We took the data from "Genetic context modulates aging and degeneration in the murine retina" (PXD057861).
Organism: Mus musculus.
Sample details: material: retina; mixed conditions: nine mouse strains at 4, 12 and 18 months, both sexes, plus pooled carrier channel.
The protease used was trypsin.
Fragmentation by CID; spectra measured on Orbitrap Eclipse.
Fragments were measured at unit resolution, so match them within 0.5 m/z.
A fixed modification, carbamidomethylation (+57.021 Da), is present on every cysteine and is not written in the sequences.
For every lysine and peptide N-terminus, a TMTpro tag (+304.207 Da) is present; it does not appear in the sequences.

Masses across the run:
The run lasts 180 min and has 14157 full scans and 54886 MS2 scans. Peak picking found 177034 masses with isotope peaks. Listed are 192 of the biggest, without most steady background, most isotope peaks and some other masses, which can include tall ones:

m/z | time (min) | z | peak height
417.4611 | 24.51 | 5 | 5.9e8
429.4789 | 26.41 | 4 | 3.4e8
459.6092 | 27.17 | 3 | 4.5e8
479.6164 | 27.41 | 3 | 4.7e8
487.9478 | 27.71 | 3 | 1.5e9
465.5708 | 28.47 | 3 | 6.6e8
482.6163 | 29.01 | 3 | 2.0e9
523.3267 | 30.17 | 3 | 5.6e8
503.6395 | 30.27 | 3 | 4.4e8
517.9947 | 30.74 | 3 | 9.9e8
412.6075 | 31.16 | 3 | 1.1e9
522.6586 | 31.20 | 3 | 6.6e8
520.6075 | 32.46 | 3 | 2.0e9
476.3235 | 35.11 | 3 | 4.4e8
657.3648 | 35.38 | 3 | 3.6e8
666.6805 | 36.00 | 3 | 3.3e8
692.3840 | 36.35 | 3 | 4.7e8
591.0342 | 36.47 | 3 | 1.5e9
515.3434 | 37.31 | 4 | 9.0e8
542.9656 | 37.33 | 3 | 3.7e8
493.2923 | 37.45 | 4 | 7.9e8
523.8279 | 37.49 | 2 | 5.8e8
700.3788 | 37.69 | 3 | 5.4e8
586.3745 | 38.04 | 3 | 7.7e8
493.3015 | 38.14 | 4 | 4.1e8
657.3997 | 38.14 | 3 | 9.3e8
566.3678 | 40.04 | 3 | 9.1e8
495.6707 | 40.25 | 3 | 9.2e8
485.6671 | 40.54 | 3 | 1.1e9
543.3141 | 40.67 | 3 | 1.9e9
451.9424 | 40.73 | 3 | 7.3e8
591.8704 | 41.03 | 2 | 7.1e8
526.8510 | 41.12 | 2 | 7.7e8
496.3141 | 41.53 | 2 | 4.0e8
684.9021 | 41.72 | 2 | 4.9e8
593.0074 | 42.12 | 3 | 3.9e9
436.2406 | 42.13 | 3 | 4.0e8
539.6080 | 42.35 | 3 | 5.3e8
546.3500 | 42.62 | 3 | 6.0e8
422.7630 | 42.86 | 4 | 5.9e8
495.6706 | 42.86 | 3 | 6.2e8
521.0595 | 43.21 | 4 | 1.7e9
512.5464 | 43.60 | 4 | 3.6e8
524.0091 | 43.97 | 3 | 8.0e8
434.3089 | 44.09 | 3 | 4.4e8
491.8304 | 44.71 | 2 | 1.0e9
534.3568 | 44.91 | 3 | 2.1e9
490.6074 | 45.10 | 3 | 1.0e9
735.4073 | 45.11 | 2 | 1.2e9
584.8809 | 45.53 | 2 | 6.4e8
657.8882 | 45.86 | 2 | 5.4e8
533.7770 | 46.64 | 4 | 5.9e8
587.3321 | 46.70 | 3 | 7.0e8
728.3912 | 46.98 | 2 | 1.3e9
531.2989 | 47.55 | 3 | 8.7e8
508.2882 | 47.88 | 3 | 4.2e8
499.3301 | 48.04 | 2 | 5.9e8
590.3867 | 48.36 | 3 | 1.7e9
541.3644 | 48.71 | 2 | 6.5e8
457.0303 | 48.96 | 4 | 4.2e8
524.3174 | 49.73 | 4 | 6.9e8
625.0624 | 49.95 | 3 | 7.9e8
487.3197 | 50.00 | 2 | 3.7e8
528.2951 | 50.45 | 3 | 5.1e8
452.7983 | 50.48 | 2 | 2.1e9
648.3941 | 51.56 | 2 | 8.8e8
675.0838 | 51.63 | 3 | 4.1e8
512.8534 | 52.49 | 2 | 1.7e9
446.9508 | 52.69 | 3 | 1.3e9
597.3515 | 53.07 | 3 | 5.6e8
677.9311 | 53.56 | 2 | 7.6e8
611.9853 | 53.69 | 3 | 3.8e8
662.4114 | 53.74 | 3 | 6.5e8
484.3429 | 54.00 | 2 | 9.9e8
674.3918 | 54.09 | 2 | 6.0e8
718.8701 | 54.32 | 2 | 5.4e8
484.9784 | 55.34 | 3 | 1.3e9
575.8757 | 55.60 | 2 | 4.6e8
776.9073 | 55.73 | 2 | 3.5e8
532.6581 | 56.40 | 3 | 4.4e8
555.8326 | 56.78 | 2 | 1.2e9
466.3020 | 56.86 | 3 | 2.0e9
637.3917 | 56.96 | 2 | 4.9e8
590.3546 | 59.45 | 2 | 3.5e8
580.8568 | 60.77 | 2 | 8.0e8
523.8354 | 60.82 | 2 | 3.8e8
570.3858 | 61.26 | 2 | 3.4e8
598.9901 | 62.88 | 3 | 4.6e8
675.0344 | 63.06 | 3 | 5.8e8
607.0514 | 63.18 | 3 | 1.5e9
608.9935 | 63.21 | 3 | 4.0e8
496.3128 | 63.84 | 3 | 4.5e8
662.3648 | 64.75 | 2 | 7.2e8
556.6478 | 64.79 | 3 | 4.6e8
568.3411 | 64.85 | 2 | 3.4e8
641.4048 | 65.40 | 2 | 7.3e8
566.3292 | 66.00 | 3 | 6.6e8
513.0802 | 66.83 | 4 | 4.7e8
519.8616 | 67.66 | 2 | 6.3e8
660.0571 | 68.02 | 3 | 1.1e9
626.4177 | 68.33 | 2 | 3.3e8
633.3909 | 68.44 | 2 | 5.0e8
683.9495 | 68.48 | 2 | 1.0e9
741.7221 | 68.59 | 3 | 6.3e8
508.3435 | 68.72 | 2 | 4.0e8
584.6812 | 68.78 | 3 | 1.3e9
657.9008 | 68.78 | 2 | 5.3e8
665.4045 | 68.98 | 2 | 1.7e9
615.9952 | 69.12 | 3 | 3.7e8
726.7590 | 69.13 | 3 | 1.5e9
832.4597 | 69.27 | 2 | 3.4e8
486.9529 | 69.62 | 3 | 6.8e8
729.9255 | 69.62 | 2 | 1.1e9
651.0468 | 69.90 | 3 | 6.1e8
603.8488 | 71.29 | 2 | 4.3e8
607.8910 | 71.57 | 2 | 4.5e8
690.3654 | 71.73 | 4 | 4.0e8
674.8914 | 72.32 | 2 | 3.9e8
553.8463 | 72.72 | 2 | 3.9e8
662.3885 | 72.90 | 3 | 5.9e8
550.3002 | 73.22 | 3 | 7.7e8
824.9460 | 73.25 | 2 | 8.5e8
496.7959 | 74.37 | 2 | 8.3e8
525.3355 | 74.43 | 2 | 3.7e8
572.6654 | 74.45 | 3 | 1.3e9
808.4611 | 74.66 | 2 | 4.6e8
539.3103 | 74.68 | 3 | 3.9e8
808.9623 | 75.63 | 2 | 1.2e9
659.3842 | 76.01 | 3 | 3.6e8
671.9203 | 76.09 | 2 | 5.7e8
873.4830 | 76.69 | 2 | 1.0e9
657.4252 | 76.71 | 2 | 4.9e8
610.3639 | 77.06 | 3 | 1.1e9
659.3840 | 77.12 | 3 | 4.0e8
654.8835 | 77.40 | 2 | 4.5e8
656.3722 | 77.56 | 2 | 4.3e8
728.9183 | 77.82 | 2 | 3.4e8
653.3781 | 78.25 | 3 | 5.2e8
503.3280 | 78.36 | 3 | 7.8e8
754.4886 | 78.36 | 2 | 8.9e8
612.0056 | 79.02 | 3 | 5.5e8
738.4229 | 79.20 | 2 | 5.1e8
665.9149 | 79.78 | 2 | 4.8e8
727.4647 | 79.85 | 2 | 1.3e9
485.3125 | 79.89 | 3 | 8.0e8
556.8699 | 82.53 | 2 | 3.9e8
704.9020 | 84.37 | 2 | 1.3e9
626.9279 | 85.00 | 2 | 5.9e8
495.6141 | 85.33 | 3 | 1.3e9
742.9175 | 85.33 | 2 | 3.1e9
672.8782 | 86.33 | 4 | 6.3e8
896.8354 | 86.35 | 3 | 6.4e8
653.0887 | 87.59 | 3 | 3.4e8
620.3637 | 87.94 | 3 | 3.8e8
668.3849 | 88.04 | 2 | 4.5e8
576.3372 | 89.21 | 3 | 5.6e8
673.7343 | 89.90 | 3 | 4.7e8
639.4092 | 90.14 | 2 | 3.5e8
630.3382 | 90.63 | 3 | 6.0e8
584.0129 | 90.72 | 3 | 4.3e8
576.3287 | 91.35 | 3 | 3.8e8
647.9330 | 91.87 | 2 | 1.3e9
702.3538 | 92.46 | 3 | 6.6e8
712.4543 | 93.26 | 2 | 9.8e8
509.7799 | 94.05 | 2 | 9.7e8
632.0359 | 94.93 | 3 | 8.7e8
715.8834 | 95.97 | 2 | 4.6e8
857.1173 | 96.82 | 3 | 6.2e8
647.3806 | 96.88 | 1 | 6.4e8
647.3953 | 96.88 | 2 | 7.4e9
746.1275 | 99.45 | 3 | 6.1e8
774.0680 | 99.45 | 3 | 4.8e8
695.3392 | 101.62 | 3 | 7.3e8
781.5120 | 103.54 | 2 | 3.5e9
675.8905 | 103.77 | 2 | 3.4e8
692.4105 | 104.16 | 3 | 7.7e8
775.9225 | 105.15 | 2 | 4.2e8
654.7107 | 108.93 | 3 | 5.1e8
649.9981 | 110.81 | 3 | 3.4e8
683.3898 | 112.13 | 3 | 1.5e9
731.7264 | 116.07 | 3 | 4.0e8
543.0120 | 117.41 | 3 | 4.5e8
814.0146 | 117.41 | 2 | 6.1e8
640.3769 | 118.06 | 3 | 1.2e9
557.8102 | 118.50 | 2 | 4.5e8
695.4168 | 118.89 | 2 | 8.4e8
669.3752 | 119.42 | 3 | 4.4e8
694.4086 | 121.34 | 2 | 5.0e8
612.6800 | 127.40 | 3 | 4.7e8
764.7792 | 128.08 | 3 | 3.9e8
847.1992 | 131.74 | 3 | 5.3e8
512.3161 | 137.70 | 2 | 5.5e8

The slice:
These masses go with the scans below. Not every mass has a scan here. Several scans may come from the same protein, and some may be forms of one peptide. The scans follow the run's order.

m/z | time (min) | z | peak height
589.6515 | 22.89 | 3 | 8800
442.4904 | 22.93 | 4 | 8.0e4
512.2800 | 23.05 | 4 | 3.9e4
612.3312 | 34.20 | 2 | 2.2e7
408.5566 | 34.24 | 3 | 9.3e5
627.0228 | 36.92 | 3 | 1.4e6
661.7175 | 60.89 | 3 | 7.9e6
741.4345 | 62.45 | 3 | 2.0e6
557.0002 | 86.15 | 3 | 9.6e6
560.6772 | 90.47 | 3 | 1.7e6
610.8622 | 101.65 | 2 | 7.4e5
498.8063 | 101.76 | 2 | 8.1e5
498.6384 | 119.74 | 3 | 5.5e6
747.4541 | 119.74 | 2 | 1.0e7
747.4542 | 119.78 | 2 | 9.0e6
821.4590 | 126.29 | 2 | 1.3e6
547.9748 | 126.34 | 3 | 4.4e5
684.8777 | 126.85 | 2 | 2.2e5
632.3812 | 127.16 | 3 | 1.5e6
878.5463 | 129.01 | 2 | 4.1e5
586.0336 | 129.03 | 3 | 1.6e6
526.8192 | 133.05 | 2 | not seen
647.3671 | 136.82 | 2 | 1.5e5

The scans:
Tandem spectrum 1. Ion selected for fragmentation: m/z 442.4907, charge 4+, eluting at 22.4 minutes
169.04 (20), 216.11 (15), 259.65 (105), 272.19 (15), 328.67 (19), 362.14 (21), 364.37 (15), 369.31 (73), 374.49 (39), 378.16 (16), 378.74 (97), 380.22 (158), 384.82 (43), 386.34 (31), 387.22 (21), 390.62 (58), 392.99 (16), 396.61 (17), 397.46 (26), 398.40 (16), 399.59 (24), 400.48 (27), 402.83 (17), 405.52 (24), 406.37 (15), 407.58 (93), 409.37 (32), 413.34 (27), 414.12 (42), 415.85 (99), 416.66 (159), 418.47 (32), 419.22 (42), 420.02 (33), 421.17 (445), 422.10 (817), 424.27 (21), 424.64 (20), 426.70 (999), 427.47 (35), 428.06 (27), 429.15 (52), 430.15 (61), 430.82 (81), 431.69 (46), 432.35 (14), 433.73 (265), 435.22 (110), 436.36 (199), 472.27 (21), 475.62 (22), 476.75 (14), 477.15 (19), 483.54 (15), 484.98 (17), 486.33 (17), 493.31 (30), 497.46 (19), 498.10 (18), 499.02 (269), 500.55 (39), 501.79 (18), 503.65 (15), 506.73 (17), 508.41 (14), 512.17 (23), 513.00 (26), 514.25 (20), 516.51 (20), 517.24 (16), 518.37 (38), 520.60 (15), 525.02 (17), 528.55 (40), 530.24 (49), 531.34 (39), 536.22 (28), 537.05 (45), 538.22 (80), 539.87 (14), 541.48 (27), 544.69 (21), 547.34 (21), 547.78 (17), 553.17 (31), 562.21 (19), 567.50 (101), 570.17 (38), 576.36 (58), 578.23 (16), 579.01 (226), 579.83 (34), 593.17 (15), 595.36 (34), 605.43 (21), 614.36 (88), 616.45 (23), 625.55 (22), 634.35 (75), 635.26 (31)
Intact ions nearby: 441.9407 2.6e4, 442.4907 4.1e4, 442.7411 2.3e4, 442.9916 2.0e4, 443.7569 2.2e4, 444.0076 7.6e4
Sequences that fit:
#1 GRPGPVAGHSQM[Oxidation]PR [98%]
Source protein: Protein transport protein Sec31A (Sec31a, Q3UPL0)
Labelled peaks: b2++ at 259.65, b1 at 362.14, b9+++ at 378.74, y3 at 419.22, b6++ at 435.22, b8++ at 499.02, b2 at 518.37, y4 at 547.34, b9++ at 567.50, y5 at 634.35, y5 isotope at 635.26

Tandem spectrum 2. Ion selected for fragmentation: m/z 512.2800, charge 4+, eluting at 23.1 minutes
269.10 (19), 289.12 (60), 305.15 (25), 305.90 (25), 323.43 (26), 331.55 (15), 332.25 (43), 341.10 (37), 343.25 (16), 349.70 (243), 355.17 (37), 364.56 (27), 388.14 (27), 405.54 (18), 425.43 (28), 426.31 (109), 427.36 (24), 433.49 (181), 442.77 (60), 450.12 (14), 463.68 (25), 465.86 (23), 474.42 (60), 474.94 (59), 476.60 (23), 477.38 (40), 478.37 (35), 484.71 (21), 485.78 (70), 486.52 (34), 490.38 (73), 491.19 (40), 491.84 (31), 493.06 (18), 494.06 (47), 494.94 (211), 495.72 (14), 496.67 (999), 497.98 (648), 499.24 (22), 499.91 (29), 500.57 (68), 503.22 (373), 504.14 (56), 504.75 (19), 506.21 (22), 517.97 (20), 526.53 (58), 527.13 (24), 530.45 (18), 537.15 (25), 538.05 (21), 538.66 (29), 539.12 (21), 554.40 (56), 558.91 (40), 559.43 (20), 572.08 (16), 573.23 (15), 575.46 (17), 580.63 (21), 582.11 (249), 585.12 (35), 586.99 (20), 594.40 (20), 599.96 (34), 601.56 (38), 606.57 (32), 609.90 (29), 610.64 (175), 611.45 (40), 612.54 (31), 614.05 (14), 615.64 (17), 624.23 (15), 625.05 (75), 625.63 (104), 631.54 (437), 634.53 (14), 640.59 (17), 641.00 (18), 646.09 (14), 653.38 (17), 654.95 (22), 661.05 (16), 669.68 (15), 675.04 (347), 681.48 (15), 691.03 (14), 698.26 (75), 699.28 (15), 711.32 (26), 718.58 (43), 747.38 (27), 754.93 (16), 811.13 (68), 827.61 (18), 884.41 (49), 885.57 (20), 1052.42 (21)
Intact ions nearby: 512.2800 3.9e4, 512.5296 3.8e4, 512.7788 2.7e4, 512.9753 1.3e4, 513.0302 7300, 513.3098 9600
Sequences that fit:
#1 QKEPAGESGQHNR [99%]
Source protein: Rho GTPase-activating protein 24 (Arhgap24, Q8C4V1)
Labelled peaks: y6++ at 349.70, y3 at 426.31, y3 isotope at 427.36, b1 or b2++ at 433.49, b3++ at 497.98, y4 at 554.40, b5++ at 582.11, b6++ at 610.64, b7++ at 675.04, y8 at 884.41, y8 isotope at 885.57

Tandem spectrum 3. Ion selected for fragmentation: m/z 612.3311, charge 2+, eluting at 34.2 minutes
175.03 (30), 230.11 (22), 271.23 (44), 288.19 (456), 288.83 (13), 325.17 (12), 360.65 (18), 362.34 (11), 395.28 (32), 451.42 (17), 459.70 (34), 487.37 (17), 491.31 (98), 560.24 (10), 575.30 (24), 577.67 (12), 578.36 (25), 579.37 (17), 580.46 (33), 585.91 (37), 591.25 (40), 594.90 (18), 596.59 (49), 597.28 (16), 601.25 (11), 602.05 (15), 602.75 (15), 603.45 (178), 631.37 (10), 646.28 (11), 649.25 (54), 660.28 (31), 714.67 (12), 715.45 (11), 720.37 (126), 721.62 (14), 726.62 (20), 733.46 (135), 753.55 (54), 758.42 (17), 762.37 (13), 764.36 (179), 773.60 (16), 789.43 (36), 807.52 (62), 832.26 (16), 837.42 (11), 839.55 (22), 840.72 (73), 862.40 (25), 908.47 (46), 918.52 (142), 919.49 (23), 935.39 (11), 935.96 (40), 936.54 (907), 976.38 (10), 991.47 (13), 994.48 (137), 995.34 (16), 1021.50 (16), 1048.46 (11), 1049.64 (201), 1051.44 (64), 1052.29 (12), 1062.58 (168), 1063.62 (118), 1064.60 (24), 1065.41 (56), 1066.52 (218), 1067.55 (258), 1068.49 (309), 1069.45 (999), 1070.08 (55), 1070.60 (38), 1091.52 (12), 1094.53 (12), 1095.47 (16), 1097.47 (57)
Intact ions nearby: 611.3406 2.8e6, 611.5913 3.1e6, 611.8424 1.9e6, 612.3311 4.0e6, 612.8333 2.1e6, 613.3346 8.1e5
Sequences that fit:
#1 GESAASEIR [99%]
Source protein: Retinol dehydrogenase 12 (Rdh12, Q8BYK4)
Labelled peaks: y1 at 175.03, y2-NH3 at 271.23, y2 at 288.19, b2 at 491.31, y5 at 575.30, b3 at 578.36, precursor-H2O++ at 603.45, b4 at 649.25, b5 at 720.37, y7 at 733.46, b6-H2O at 789.43, b6 at 807.52, y8 at 862.40, a7 at 908.47, b7-H2O at 918.52, b7 at 936.54, b8 at 1049.64

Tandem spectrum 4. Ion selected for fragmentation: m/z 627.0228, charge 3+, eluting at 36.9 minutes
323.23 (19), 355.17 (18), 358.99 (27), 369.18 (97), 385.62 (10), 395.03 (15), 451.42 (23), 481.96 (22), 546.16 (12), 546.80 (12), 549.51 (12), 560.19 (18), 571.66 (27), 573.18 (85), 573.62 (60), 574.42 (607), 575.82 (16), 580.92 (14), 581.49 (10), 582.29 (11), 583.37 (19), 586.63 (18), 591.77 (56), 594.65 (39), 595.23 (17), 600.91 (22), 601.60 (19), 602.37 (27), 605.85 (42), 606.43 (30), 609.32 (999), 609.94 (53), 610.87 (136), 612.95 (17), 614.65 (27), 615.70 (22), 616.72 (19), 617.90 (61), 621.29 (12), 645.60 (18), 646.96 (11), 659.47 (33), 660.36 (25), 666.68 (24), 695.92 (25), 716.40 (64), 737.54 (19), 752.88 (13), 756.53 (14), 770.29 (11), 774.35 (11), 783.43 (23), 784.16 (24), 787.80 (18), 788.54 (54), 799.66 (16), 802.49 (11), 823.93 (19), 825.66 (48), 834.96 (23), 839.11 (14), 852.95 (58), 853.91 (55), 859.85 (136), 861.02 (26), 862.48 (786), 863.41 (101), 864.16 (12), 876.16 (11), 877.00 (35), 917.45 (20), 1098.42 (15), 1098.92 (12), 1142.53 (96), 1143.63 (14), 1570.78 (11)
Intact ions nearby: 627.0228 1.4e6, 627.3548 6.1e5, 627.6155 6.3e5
Sequences that fit:
#1 KPQEEVAGGAER [90%]
Source protein: G-protein coupled receptor-associated sorting protein 2 (Gprasp2, Q8BUY8)
Labelled peaks: b1++ at 369.18, b3++ at 481.96, b5++ at 610.87, y7 at 659.47, b7++ at 695.92, b11++ at 852.95, y9 at 917.45, y11 at 1142.53, y11 isotope at 1143.63

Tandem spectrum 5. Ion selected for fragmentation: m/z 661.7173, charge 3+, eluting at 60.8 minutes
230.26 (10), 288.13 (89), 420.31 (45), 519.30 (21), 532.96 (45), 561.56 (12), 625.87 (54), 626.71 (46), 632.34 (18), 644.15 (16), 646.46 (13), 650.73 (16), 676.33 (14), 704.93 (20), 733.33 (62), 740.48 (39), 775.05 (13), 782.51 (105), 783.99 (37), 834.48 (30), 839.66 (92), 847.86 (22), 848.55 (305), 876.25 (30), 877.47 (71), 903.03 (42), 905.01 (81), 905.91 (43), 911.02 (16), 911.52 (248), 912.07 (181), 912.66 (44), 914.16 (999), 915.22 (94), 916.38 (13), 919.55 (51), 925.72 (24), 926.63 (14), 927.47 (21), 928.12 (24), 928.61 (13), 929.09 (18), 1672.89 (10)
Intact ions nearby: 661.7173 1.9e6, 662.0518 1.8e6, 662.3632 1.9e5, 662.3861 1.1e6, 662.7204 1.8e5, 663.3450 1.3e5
Sequences that fit:
#1 DVLKGESAASEIR [99%]
Source protein: Retinol dehydrogenase 12 (Rdh12, Q8BYK4)
Labelled peaks: y2 at 288.13, b1 at 420.31, b2 at 519.30, b4++ at 532.96, b6++ at 625.87, b3 at 632.34, y6 at 646.46, b8++ at 704.93, y7 at 733.33, b9++ at 740.48, y12++ at 782.51, b10++ at 783.99, b11-H2O++ at 839.66, b11++ at 848.55, b12++ at 905.01, y9 at 919.55

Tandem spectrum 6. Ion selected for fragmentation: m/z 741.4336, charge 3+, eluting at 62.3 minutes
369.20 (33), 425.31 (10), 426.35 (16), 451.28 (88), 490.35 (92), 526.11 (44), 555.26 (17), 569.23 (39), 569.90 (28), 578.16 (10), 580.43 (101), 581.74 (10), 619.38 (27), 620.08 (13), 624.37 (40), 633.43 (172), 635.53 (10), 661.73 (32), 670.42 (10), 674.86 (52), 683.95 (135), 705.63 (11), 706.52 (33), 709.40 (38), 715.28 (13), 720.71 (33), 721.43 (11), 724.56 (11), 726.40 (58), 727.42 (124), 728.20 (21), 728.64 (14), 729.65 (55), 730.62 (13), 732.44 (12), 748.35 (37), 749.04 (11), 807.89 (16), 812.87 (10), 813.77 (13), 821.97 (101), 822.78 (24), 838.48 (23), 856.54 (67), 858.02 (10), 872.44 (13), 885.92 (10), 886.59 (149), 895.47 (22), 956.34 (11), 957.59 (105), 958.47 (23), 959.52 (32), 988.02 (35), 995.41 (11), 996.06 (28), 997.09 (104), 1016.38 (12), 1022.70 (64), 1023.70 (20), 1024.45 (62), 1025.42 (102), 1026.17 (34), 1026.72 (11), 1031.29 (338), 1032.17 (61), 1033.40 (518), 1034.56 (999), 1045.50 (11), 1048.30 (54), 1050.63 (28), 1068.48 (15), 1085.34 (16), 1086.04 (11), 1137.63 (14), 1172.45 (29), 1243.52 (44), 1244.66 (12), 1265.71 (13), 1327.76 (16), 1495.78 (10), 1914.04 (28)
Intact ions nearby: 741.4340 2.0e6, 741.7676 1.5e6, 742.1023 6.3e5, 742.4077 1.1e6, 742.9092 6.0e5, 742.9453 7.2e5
Sequences that fit:
#1 KIEASQTEFEK [99%]
Source protein: Protein transport protein Sec31A (Sec31a, Q3UPL0)
Labelled peaks: b1++ at 369.20, y1 at 451.28, b3++ at 490.35, b4++ at 526.11, y2 at 580.43, b6-H2O++ at 624.37, b6++ at 633.43, b7-H2O++ at 674.86, b7++ at 683.95, y3-H2O at 709.40, y3 at 727.42, b8++ at 748.35, b9++ at 821.97, y4-H2O at 838.48, y4 at 856.54, b10++ at 886.59, y5 at 957.59, y5 isotope at 958.47, a4 at 1022.70, b4 at 1050.63

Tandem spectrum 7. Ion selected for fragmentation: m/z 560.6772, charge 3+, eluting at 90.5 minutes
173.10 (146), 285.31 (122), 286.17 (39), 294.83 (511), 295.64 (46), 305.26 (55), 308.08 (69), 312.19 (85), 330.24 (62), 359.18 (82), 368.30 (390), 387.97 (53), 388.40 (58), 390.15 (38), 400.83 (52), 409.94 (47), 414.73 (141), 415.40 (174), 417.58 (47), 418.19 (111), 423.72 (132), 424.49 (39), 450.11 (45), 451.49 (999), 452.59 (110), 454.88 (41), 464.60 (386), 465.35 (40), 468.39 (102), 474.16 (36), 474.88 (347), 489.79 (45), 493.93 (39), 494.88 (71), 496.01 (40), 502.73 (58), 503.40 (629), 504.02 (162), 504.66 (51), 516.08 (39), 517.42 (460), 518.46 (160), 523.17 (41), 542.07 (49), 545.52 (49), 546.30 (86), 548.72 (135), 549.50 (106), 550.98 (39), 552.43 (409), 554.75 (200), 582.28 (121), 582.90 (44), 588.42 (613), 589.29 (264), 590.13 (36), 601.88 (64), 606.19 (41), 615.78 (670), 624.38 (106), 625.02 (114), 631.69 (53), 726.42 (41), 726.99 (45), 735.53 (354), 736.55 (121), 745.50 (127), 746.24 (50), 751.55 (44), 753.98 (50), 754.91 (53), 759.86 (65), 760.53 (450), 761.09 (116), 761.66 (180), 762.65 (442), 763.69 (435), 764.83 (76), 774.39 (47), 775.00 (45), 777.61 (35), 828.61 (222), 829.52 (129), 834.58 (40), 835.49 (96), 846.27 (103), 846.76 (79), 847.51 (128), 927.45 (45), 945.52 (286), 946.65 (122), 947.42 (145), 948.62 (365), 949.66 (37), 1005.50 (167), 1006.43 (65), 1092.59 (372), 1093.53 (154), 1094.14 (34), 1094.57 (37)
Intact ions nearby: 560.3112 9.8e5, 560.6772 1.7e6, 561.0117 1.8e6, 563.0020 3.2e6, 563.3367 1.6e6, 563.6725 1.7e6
Sequences that fit:
#1 LVPMTVFHK [99%]
Source protein: Prolyl endopeptidase-like (Prepl, Q8C167)
Labelled peaks: y2++ at 294.83, y3++ at 368.30, b1 or y4++ at 418.19, b5++ at 423.72, y1 at 451.49, y1 isotope at 452.59, b6-H2O++ at 464.60, y5++ at 468.39, b2 at 517.42, b2 isotope at 518.46, precursor-H2O+++ at 554.75, y7++ at 582.28, y2 at 588.42, y2 isotope at 589.29, b8++ at 615.78, y3 at 735.53, y3 isotope at 736.55, b4 at 745.50, b5-H2O at 828.61, b5-H2O isotope at 829.52, y4 at 834.58, b6 at 945.52, b6 isotope at 946.65, b7 at 1092.59, b7 isotope at 1093.53

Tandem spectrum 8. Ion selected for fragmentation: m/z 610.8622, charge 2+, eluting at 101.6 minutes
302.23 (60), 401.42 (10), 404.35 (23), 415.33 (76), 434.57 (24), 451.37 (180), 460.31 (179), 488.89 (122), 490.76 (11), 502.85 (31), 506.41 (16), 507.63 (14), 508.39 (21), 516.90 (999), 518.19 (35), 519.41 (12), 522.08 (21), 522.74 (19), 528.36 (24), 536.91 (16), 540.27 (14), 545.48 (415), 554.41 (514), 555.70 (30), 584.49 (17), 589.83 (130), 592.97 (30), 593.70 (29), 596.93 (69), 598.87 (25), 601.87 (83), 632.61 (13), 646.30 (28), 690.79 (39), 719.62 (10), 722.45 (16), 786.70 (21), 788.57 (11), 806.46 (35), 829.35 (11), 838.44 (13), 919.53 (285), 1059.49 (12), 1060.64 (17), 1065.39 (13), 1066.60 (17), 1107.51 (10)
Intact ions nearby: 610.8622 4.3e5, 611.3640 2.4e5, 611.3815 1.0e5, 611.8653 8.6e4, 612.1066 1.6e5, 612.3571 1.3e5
Sequences that fit:
#1 VNNSSLIGL [99%]
Source protein: Non-selective voltage-gated ion channel VDAC1 (Vdac1, Q60932)
Labelled peaks: y3 at 302.23, b1 at 404.35, y4 at 415.33, precursor-H2O++ at 601.87, b5 at 806.46, b6 at 919.53

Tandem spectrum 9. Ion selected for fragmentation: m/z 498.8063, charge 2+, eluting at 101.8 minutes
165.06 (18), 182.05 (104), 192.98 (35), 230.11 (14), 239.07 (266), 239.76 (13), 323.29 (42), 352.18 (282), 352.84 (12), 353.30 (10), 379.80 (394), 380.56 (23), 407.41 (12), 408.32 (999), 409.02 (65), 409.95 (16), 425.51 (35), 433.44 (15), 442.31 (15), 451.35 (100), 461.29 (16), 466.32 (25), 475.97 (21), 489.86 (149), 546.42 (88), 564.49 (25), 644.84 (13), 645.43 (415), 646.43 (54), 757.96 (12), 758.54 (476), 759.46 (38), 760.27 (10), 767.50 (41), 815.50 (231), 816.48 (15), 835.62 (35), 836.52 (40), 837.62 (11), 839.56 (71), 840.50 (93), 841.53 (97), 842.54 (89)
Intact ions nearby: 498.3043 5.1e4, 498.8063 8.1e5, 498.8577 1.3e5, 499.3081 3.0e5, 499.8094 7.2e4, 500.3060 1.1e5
Sequences that fit:
#1 GALVLGY [99%]
Source protein: Non-selective voltage-gated ion channel VDAC1 (Vdac1, Q60932)
Labelled peaks: y1 at 182.05, y2 at 239.07, y3 at 352.18, y4 at 451.35, precursor-H2O++ at 489.86, b3 at 546.42, y5 at 564.49, b4 at 645.43, b4 isotope at 646.43, b5 at 758.54, b5 isotope at 759.46, b6 at 815.50, b6 isotope at 816.48

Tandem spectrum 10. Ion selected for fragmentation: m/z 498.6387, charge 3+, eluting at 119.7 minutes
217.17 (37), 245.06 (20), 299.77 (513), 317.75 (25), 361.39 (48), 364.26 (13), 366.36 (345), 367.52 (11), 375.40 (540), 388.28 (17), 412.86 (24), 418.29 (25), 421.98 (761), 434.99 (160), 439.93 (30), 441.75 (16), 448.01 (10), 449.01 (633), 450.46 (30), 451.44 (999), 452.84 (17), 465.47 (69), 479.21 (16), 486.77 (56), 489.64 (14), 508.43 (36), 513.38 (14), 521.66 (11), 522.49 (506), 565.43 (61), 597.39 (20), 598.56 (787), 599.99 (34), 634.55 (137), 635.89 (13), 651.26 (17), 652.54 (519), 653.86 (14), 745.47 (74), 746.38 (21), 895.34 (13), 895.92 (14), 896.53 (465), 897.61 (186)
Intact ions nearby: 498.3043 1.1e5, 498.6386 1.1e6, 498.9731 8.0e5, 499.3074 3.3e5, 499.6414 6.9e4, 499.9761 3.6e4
Sequences that fit:
#1 LFSPFFK [99%]
Source protein: Retinol dehydrogenase 12 (Rdh12, Q8BYK4)
Labelled peaks: y2++ at 299.77, b4-H2O++ at 366.36, b4++ at 375.40, b1 at 418.29, y4++ at 421.98, b5-H2O++ at 439.93, b5++ at 449.01, y1 at 451.44, y5++ at 465.47, b6++ at 522.49, b2 at 565.43, y2 at 598.56, b3-H2O at 634.55, b3 at 652.54, y3 at 745.47, y3 isotope at 746.38, b5 at 896.53, b5 isotope at 897.61

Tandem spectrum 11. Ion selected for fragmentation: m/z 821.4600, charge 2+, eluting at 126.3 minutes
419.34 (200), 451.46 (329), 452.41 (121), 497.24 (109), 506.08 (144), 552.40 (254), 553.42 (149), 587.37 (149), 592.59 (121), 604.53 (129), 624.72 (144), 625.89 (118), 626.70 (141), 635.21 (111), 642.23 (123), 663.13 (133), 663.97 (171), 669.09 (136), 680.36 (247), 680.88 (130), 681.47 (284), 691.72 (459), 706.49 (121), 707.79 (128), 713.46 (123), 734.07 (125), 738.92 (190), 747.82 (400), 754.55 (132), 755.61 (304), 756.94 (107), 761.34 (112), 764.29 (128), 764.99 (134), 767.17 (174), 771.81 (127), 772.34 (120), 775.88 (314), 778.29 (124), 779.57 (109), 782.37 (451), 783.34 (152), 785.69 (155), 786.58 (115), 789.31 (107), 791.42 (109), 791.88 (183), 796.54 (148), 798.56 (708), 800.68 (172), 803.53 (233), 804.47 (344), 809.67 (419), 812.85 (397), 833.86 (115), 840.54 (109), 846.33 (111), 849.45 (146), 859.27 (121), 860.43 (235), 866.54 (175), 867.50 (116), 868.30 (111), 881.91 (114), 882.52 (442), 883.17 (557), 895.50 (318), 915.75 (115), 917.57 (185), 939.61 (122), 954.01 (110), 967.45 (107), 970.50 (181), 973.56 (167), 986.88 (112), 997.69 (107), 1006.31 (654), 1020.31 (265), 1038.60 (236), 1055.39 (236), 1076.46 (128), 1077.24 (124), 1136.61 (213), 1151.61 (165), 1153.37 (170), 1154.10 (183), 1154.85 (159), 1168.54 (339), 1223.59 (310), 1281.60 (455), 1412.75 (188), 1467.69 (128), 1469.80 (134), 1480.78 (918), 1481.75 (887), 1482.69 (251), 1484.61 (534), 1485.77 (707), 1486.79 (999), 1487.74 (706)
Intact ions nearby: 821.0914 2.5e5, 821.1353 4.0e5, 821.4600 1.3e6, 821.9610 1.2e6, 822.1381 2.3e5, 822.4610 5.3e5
Sequences that fit:
#1 NSYLLCLLWR [99%]
Source protein: Retinol dehydrogenase 12 (Rdh12, Q8BYK4)
Labelled peaks: b1 at 419.34, y4 at 587.37, b4-H2O at 764.29, b4 at 782.37, b4 isotope at 783.34, precursor-H2O++ at 812.85, y6 at 860.43, b5 at 895.50, y7 at 973.56, y8 at 1136.61, b7 at 1168.54, y9 at 1223.59, b8 at 1281.60, b9 at 1467.69

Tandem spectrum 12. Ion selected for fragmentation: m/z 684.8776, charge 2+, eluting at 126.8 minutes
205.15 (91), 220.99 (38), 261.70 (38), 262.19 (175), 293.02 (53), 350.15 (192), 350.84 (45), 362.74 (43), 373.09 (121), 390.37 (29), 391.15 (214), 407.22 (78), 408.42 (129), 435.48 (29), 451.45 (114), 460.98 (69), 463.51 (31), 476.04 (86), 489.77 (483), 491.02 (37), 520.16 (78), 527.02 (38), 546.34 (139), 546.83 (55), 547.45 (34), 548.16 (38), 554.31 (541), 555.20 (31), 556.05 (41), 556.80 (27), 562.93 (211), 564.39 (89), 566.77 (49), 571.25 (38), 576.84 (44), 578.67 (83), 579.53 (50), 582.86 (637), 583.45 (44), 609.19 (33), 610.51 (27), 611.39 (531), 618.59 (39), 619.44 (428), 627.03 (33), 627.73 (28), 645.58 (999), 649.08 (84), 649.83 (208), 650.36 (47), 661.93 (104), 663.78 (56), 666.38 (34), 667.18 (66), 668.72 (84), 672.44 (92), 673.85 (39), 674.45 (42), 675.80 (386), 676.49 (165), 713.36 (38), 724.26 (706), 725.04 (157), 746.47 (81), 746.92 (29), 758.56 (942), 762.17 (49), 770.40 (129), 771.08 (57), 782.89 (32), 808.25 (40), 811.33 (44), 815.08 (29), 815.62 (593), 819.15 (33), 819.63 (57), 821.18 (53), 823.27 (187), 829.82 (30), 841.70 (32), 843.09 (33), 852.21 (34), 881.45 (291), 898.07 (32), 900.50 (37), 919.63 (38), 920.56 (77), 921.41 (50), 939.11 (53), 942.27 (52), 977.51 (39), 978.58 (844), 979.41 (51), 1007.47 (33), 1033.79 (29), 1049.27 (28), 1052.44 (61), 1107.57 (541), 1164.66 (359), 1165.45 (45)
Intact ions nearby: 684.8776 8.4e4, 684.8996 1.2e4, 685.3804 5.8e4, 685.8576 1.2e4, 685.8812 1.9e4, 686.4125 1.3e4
Against scan 9, this peptide measures about 372.14 Da heavier. The peaks in common include that scan's b3, b4, b5 and b6. Shifted by that mass: scan 9's y1 to 554.31 (y4 here), y2 to 611.39 (y5 here), y3 to 724.26 (y6 here), y4 to 823.27 (y7 here).
Sequences that fit:
#1 GALVLGYEGW [99%]
Source protein: Non-selective voltage-gated ion channel VDAC1 (Vdac1, Q60932)
Labelled peaks: y1 at 205.15, y2 at 262.19, y3-H2O at 373.09, y3 at 391.15, b3 at 546.34, y4 at 554.31, y4 isotope at 555.20, y5 at 611.39, b4 at 645.58, precursor-H2O++ at 675.80, y6 at 724.26, b5 at 758.56, b6 at 815.62, y7 at 823.27, b7 at 978.58, b7 isotope at 979.41, y9 at 1007.47, b8 at 1107.57, b9 at 1164.66

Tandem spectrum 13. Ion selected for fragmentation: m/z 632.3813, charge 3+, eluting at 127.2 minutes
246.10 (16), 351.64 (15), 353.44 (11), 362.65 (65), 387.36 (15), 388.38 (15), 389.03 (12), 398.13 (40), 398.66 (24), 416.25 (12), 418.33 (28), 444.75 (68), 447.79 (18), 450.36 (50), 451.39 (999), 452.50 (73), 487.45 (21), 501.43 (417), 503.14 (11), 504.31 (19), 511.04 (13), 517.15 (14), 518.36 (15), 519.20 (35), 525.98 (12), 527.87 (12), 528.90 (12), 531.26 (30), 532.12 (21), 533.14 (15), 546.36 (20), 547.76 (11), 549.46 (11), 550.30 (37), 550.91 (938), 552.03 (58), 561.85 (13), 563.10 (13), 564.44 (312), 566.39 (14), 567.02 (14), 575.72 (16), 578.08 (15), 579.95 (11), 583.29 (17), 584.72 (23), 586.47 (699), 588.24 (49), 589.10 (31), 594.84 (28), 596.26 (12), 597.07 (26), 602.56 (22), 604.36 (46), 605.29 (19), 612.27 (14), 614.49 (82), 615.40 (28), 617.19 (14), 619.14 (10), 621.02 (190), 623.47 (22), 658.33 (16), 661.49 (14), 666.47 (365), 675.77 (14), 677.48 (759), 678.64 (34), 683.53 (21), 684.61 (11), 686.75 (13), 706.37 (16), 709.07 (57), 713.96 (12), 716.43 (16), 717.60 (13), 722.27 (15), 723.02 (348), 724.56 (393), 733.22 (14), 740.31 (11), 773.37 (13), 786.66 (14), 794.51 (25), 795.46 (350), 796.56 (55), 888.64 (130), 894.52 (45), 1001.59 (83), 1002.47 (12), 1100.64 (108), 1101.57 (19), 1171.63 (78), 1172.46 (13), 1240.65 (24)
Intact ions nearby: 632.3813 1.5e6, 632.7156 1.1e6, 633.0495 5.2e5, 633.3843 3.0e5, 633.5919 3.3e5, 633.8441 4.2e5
Sequences that fit:
#1 LNGLADLVACIK [99%]
Source protein: Prolyl endopeptidase-like (Prepl, Q8C167)
Labelled peaks: y3++ at 362.65, b1 at 418.33, b6++ at 444.75, y1 at 451.39, y1 isotope at 452.50, b7++ at 501.43, b8++ at 550.91, y2 at 564.44, b9++ at 586.47, b10++ at 666.47, b11++ at 723.02, y3 at 724.56, y4 at 795.46, y4 isotope at 796.56, b6 at 888.64, y5 at 894.52, b7 at 1001.59, b7 isotope at 1002.47, b8 at 1100.64, b8 isotope at 1101.57, b9 at 1171.63, b9 isotope at 1172.46

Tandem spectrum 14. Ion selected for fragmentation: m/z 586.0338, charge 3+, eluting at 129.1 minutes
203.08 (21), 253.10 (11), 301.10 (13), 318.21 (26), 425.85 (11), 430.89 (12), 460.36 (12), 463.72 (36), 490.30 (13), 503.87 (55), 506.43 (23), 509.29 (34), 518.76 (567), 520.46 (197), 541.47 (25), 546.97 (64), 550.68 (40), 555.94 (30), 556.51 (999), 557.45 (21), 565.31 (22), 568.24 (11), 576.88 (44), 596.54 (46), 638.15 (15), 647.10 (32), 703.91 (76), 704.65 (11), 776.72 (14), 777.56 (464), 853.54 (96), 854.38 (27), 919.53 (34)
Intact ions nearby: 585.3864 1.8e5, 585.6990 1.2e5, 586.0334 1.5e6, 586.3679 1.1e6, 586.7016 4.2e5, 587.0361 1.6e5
Sequences that fit:
#1 LKEIVTNFLA [99%]
Source protein: ATP synthase F(1) complex subunit alpha, mitochondrial (Atp5f1a, Q03265)
Labelled peaks: y2 at 203.08, b4++ at 546.97, y5 at 565.31, b5++ at 596.54, b6++ at 647.10, b7++ at 703.91, y7 or b8++ at 777.56

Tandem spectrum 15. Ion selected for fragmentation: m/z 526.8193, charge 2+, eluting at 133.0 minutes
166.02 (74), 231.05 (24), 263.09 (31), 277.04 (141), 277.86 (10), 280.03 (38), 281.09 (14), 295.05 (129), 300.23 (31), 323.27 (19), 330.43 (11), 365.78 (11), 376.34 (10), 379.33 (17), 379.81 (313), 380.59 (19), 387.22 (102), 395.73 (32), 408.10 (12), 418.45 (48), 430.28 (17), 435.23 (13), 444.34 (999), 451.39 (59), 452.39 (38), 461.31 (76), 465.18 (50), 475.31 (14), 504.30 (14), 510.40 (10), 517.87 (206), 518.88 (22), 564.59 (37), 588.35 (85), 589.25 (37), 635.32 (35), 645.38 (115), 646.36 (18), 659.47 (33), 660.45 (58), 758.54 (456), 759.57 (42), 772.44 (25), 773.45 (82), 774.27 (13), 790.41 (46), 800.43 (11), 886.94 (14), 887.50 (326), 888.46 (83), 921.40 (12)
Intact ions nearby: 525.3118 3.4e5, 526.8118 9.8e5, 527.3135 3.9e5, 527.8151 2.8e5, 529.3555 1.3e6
Sequences that fit:
#1 LGLGLEF [99%]
Source protein: Non-selective voltage-gated ion channel VDAC1 (Vdac1, Q60932)
Labelled peaks: y1 at 166.02, y2-H2O at 277.04, y2 at 295.05, b1 at 418.45, y4 at 465.18, precursor-H2O++ at 517.87, b3 at 588.35, b3 isotope at 589.25, y6 at 635.32, b4 at 645.38, b4 isotope at 646.36, b5 at 758.54, b5 isotope at 759.57, b6 at 887.50, b6 isotope at 888.46

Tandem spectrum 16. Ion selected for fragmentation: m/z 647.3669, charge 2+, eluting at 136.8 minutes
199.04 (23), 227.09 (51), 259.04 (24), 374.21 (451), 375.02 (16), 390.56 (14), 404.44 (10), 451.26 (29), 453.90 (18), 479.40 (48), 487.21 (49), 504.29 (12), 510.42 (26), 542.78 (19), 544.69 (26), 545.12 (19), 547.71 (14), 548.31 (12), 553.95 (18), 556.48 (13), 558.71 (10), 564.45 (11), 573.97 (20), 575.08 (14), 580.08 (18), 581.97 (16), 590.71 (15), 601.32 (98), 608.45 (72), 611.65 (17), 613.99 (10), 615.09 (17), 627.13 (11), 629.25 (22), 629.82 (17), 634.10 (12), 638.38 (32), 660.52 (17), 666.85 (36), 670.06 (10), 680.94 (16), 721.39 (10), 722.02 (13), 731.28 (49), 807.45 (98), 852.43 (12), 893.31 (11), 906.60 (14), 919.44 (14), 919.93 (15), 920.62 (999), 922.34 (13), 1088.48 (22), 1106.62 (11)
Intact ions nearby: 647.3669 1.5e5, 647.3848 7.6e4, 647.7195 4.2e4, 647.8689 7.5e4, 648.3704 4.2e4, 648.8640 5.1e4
Sequences that fit:
#1 LELFLPEE [95%]
Source protein: Ubiquitin-conjugating enzyme E2 N (Ube2n, P61089)
Labelled peaks: y2-H2O at 259.04, y3 at 374.21, y3 isotope at 375.02, y4 at 487.21, precursor-H2O++ at 638.38, b4 at 807.45, b5 at 920.62

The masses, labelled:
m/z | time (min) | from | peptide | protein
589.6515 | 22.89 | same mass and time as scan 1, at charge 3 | GRPGPVAGHSQM[Oxidation]PR | Sec31a
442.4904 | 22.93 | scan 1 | GRPGPVAGHSQM[Oxidation]PR | Sec31a
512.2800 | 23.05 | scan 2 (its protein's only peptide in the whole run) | QKEPAGESGQHNR | Arhgap24 (rests on one peptide)
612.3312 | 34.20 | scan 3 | GESAASEIR | Rdh12
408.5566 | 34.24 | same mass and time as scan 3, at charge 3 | GESAASEIR | Rdh12
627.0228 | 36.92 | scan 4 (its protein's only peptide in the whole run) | KPQEEVAGGAER | Gprasp2 (rests on one peptide)
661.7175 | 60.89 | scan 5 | DVLKGESAASEIR | Rdh12
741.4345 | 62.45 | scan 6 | KIEASQTEFEK | Sec31a
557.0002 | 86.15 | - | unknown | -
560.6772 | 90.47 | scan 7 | LVPMTVFHK | Prepl
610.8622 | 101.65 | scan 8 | VNNSSLIGL | Vdac1
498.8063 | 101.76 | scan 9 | GALVLGY | Vdac1
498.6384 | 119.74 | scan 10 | LFSPFFK | Rdh12
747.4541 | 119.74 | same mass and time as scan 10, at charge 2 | LFSPFFK | Rdh12
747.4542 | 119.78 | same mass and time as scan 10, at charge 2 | LFSPFFK | Rdh12
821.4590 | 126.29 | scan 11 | NSYLLCLLWR | Rdh12
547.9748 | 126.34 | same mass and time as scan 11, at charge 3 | NSYLLCLLWR | Rdh12
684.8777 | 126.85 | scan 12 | GALVLGYEGW | Vdac1
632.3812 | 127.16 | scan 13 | LNGLADLVACIK | Prepl
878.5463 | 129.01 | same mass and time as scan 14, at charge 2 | LKEIVTNFLA | Atp5f1a
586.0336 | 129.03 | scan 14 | LKEIVTNFLA | Atp5f1a
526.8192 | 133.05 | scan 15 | LGLGLEF | Vdac1
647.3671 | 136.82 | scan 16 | LELFLPEE | Ube2n

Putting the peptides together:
- Scans 1 and 6: 2 peptides of Protein transport protein Sec31A (Sec31a, Q3UPL0). These scans cover residues 460-470 and 811-824 of its 1230 residues.
- Scans 3, 5, 10 and 11: 4 peptides of Retinol dehydrogenase 12 (Rdh12, Q8BYK4). These scans cover residues 72-84 and 240-256 of its 316 residues.
- Scans 7 and 13: 2 peptides of Prolyl endopeptidase-like (Prepl, Q8C167). These scans cover residues 453-461 and 527-538 of its 725 residues.
- Scans 8, 9, 12 and 15: 4 peptides of Non-selective voltage-gated ion channel VDAC1 (Vdac1, Q60932). These scans cover residues 153-162, 250-258 and 288-294 of its 296 residues.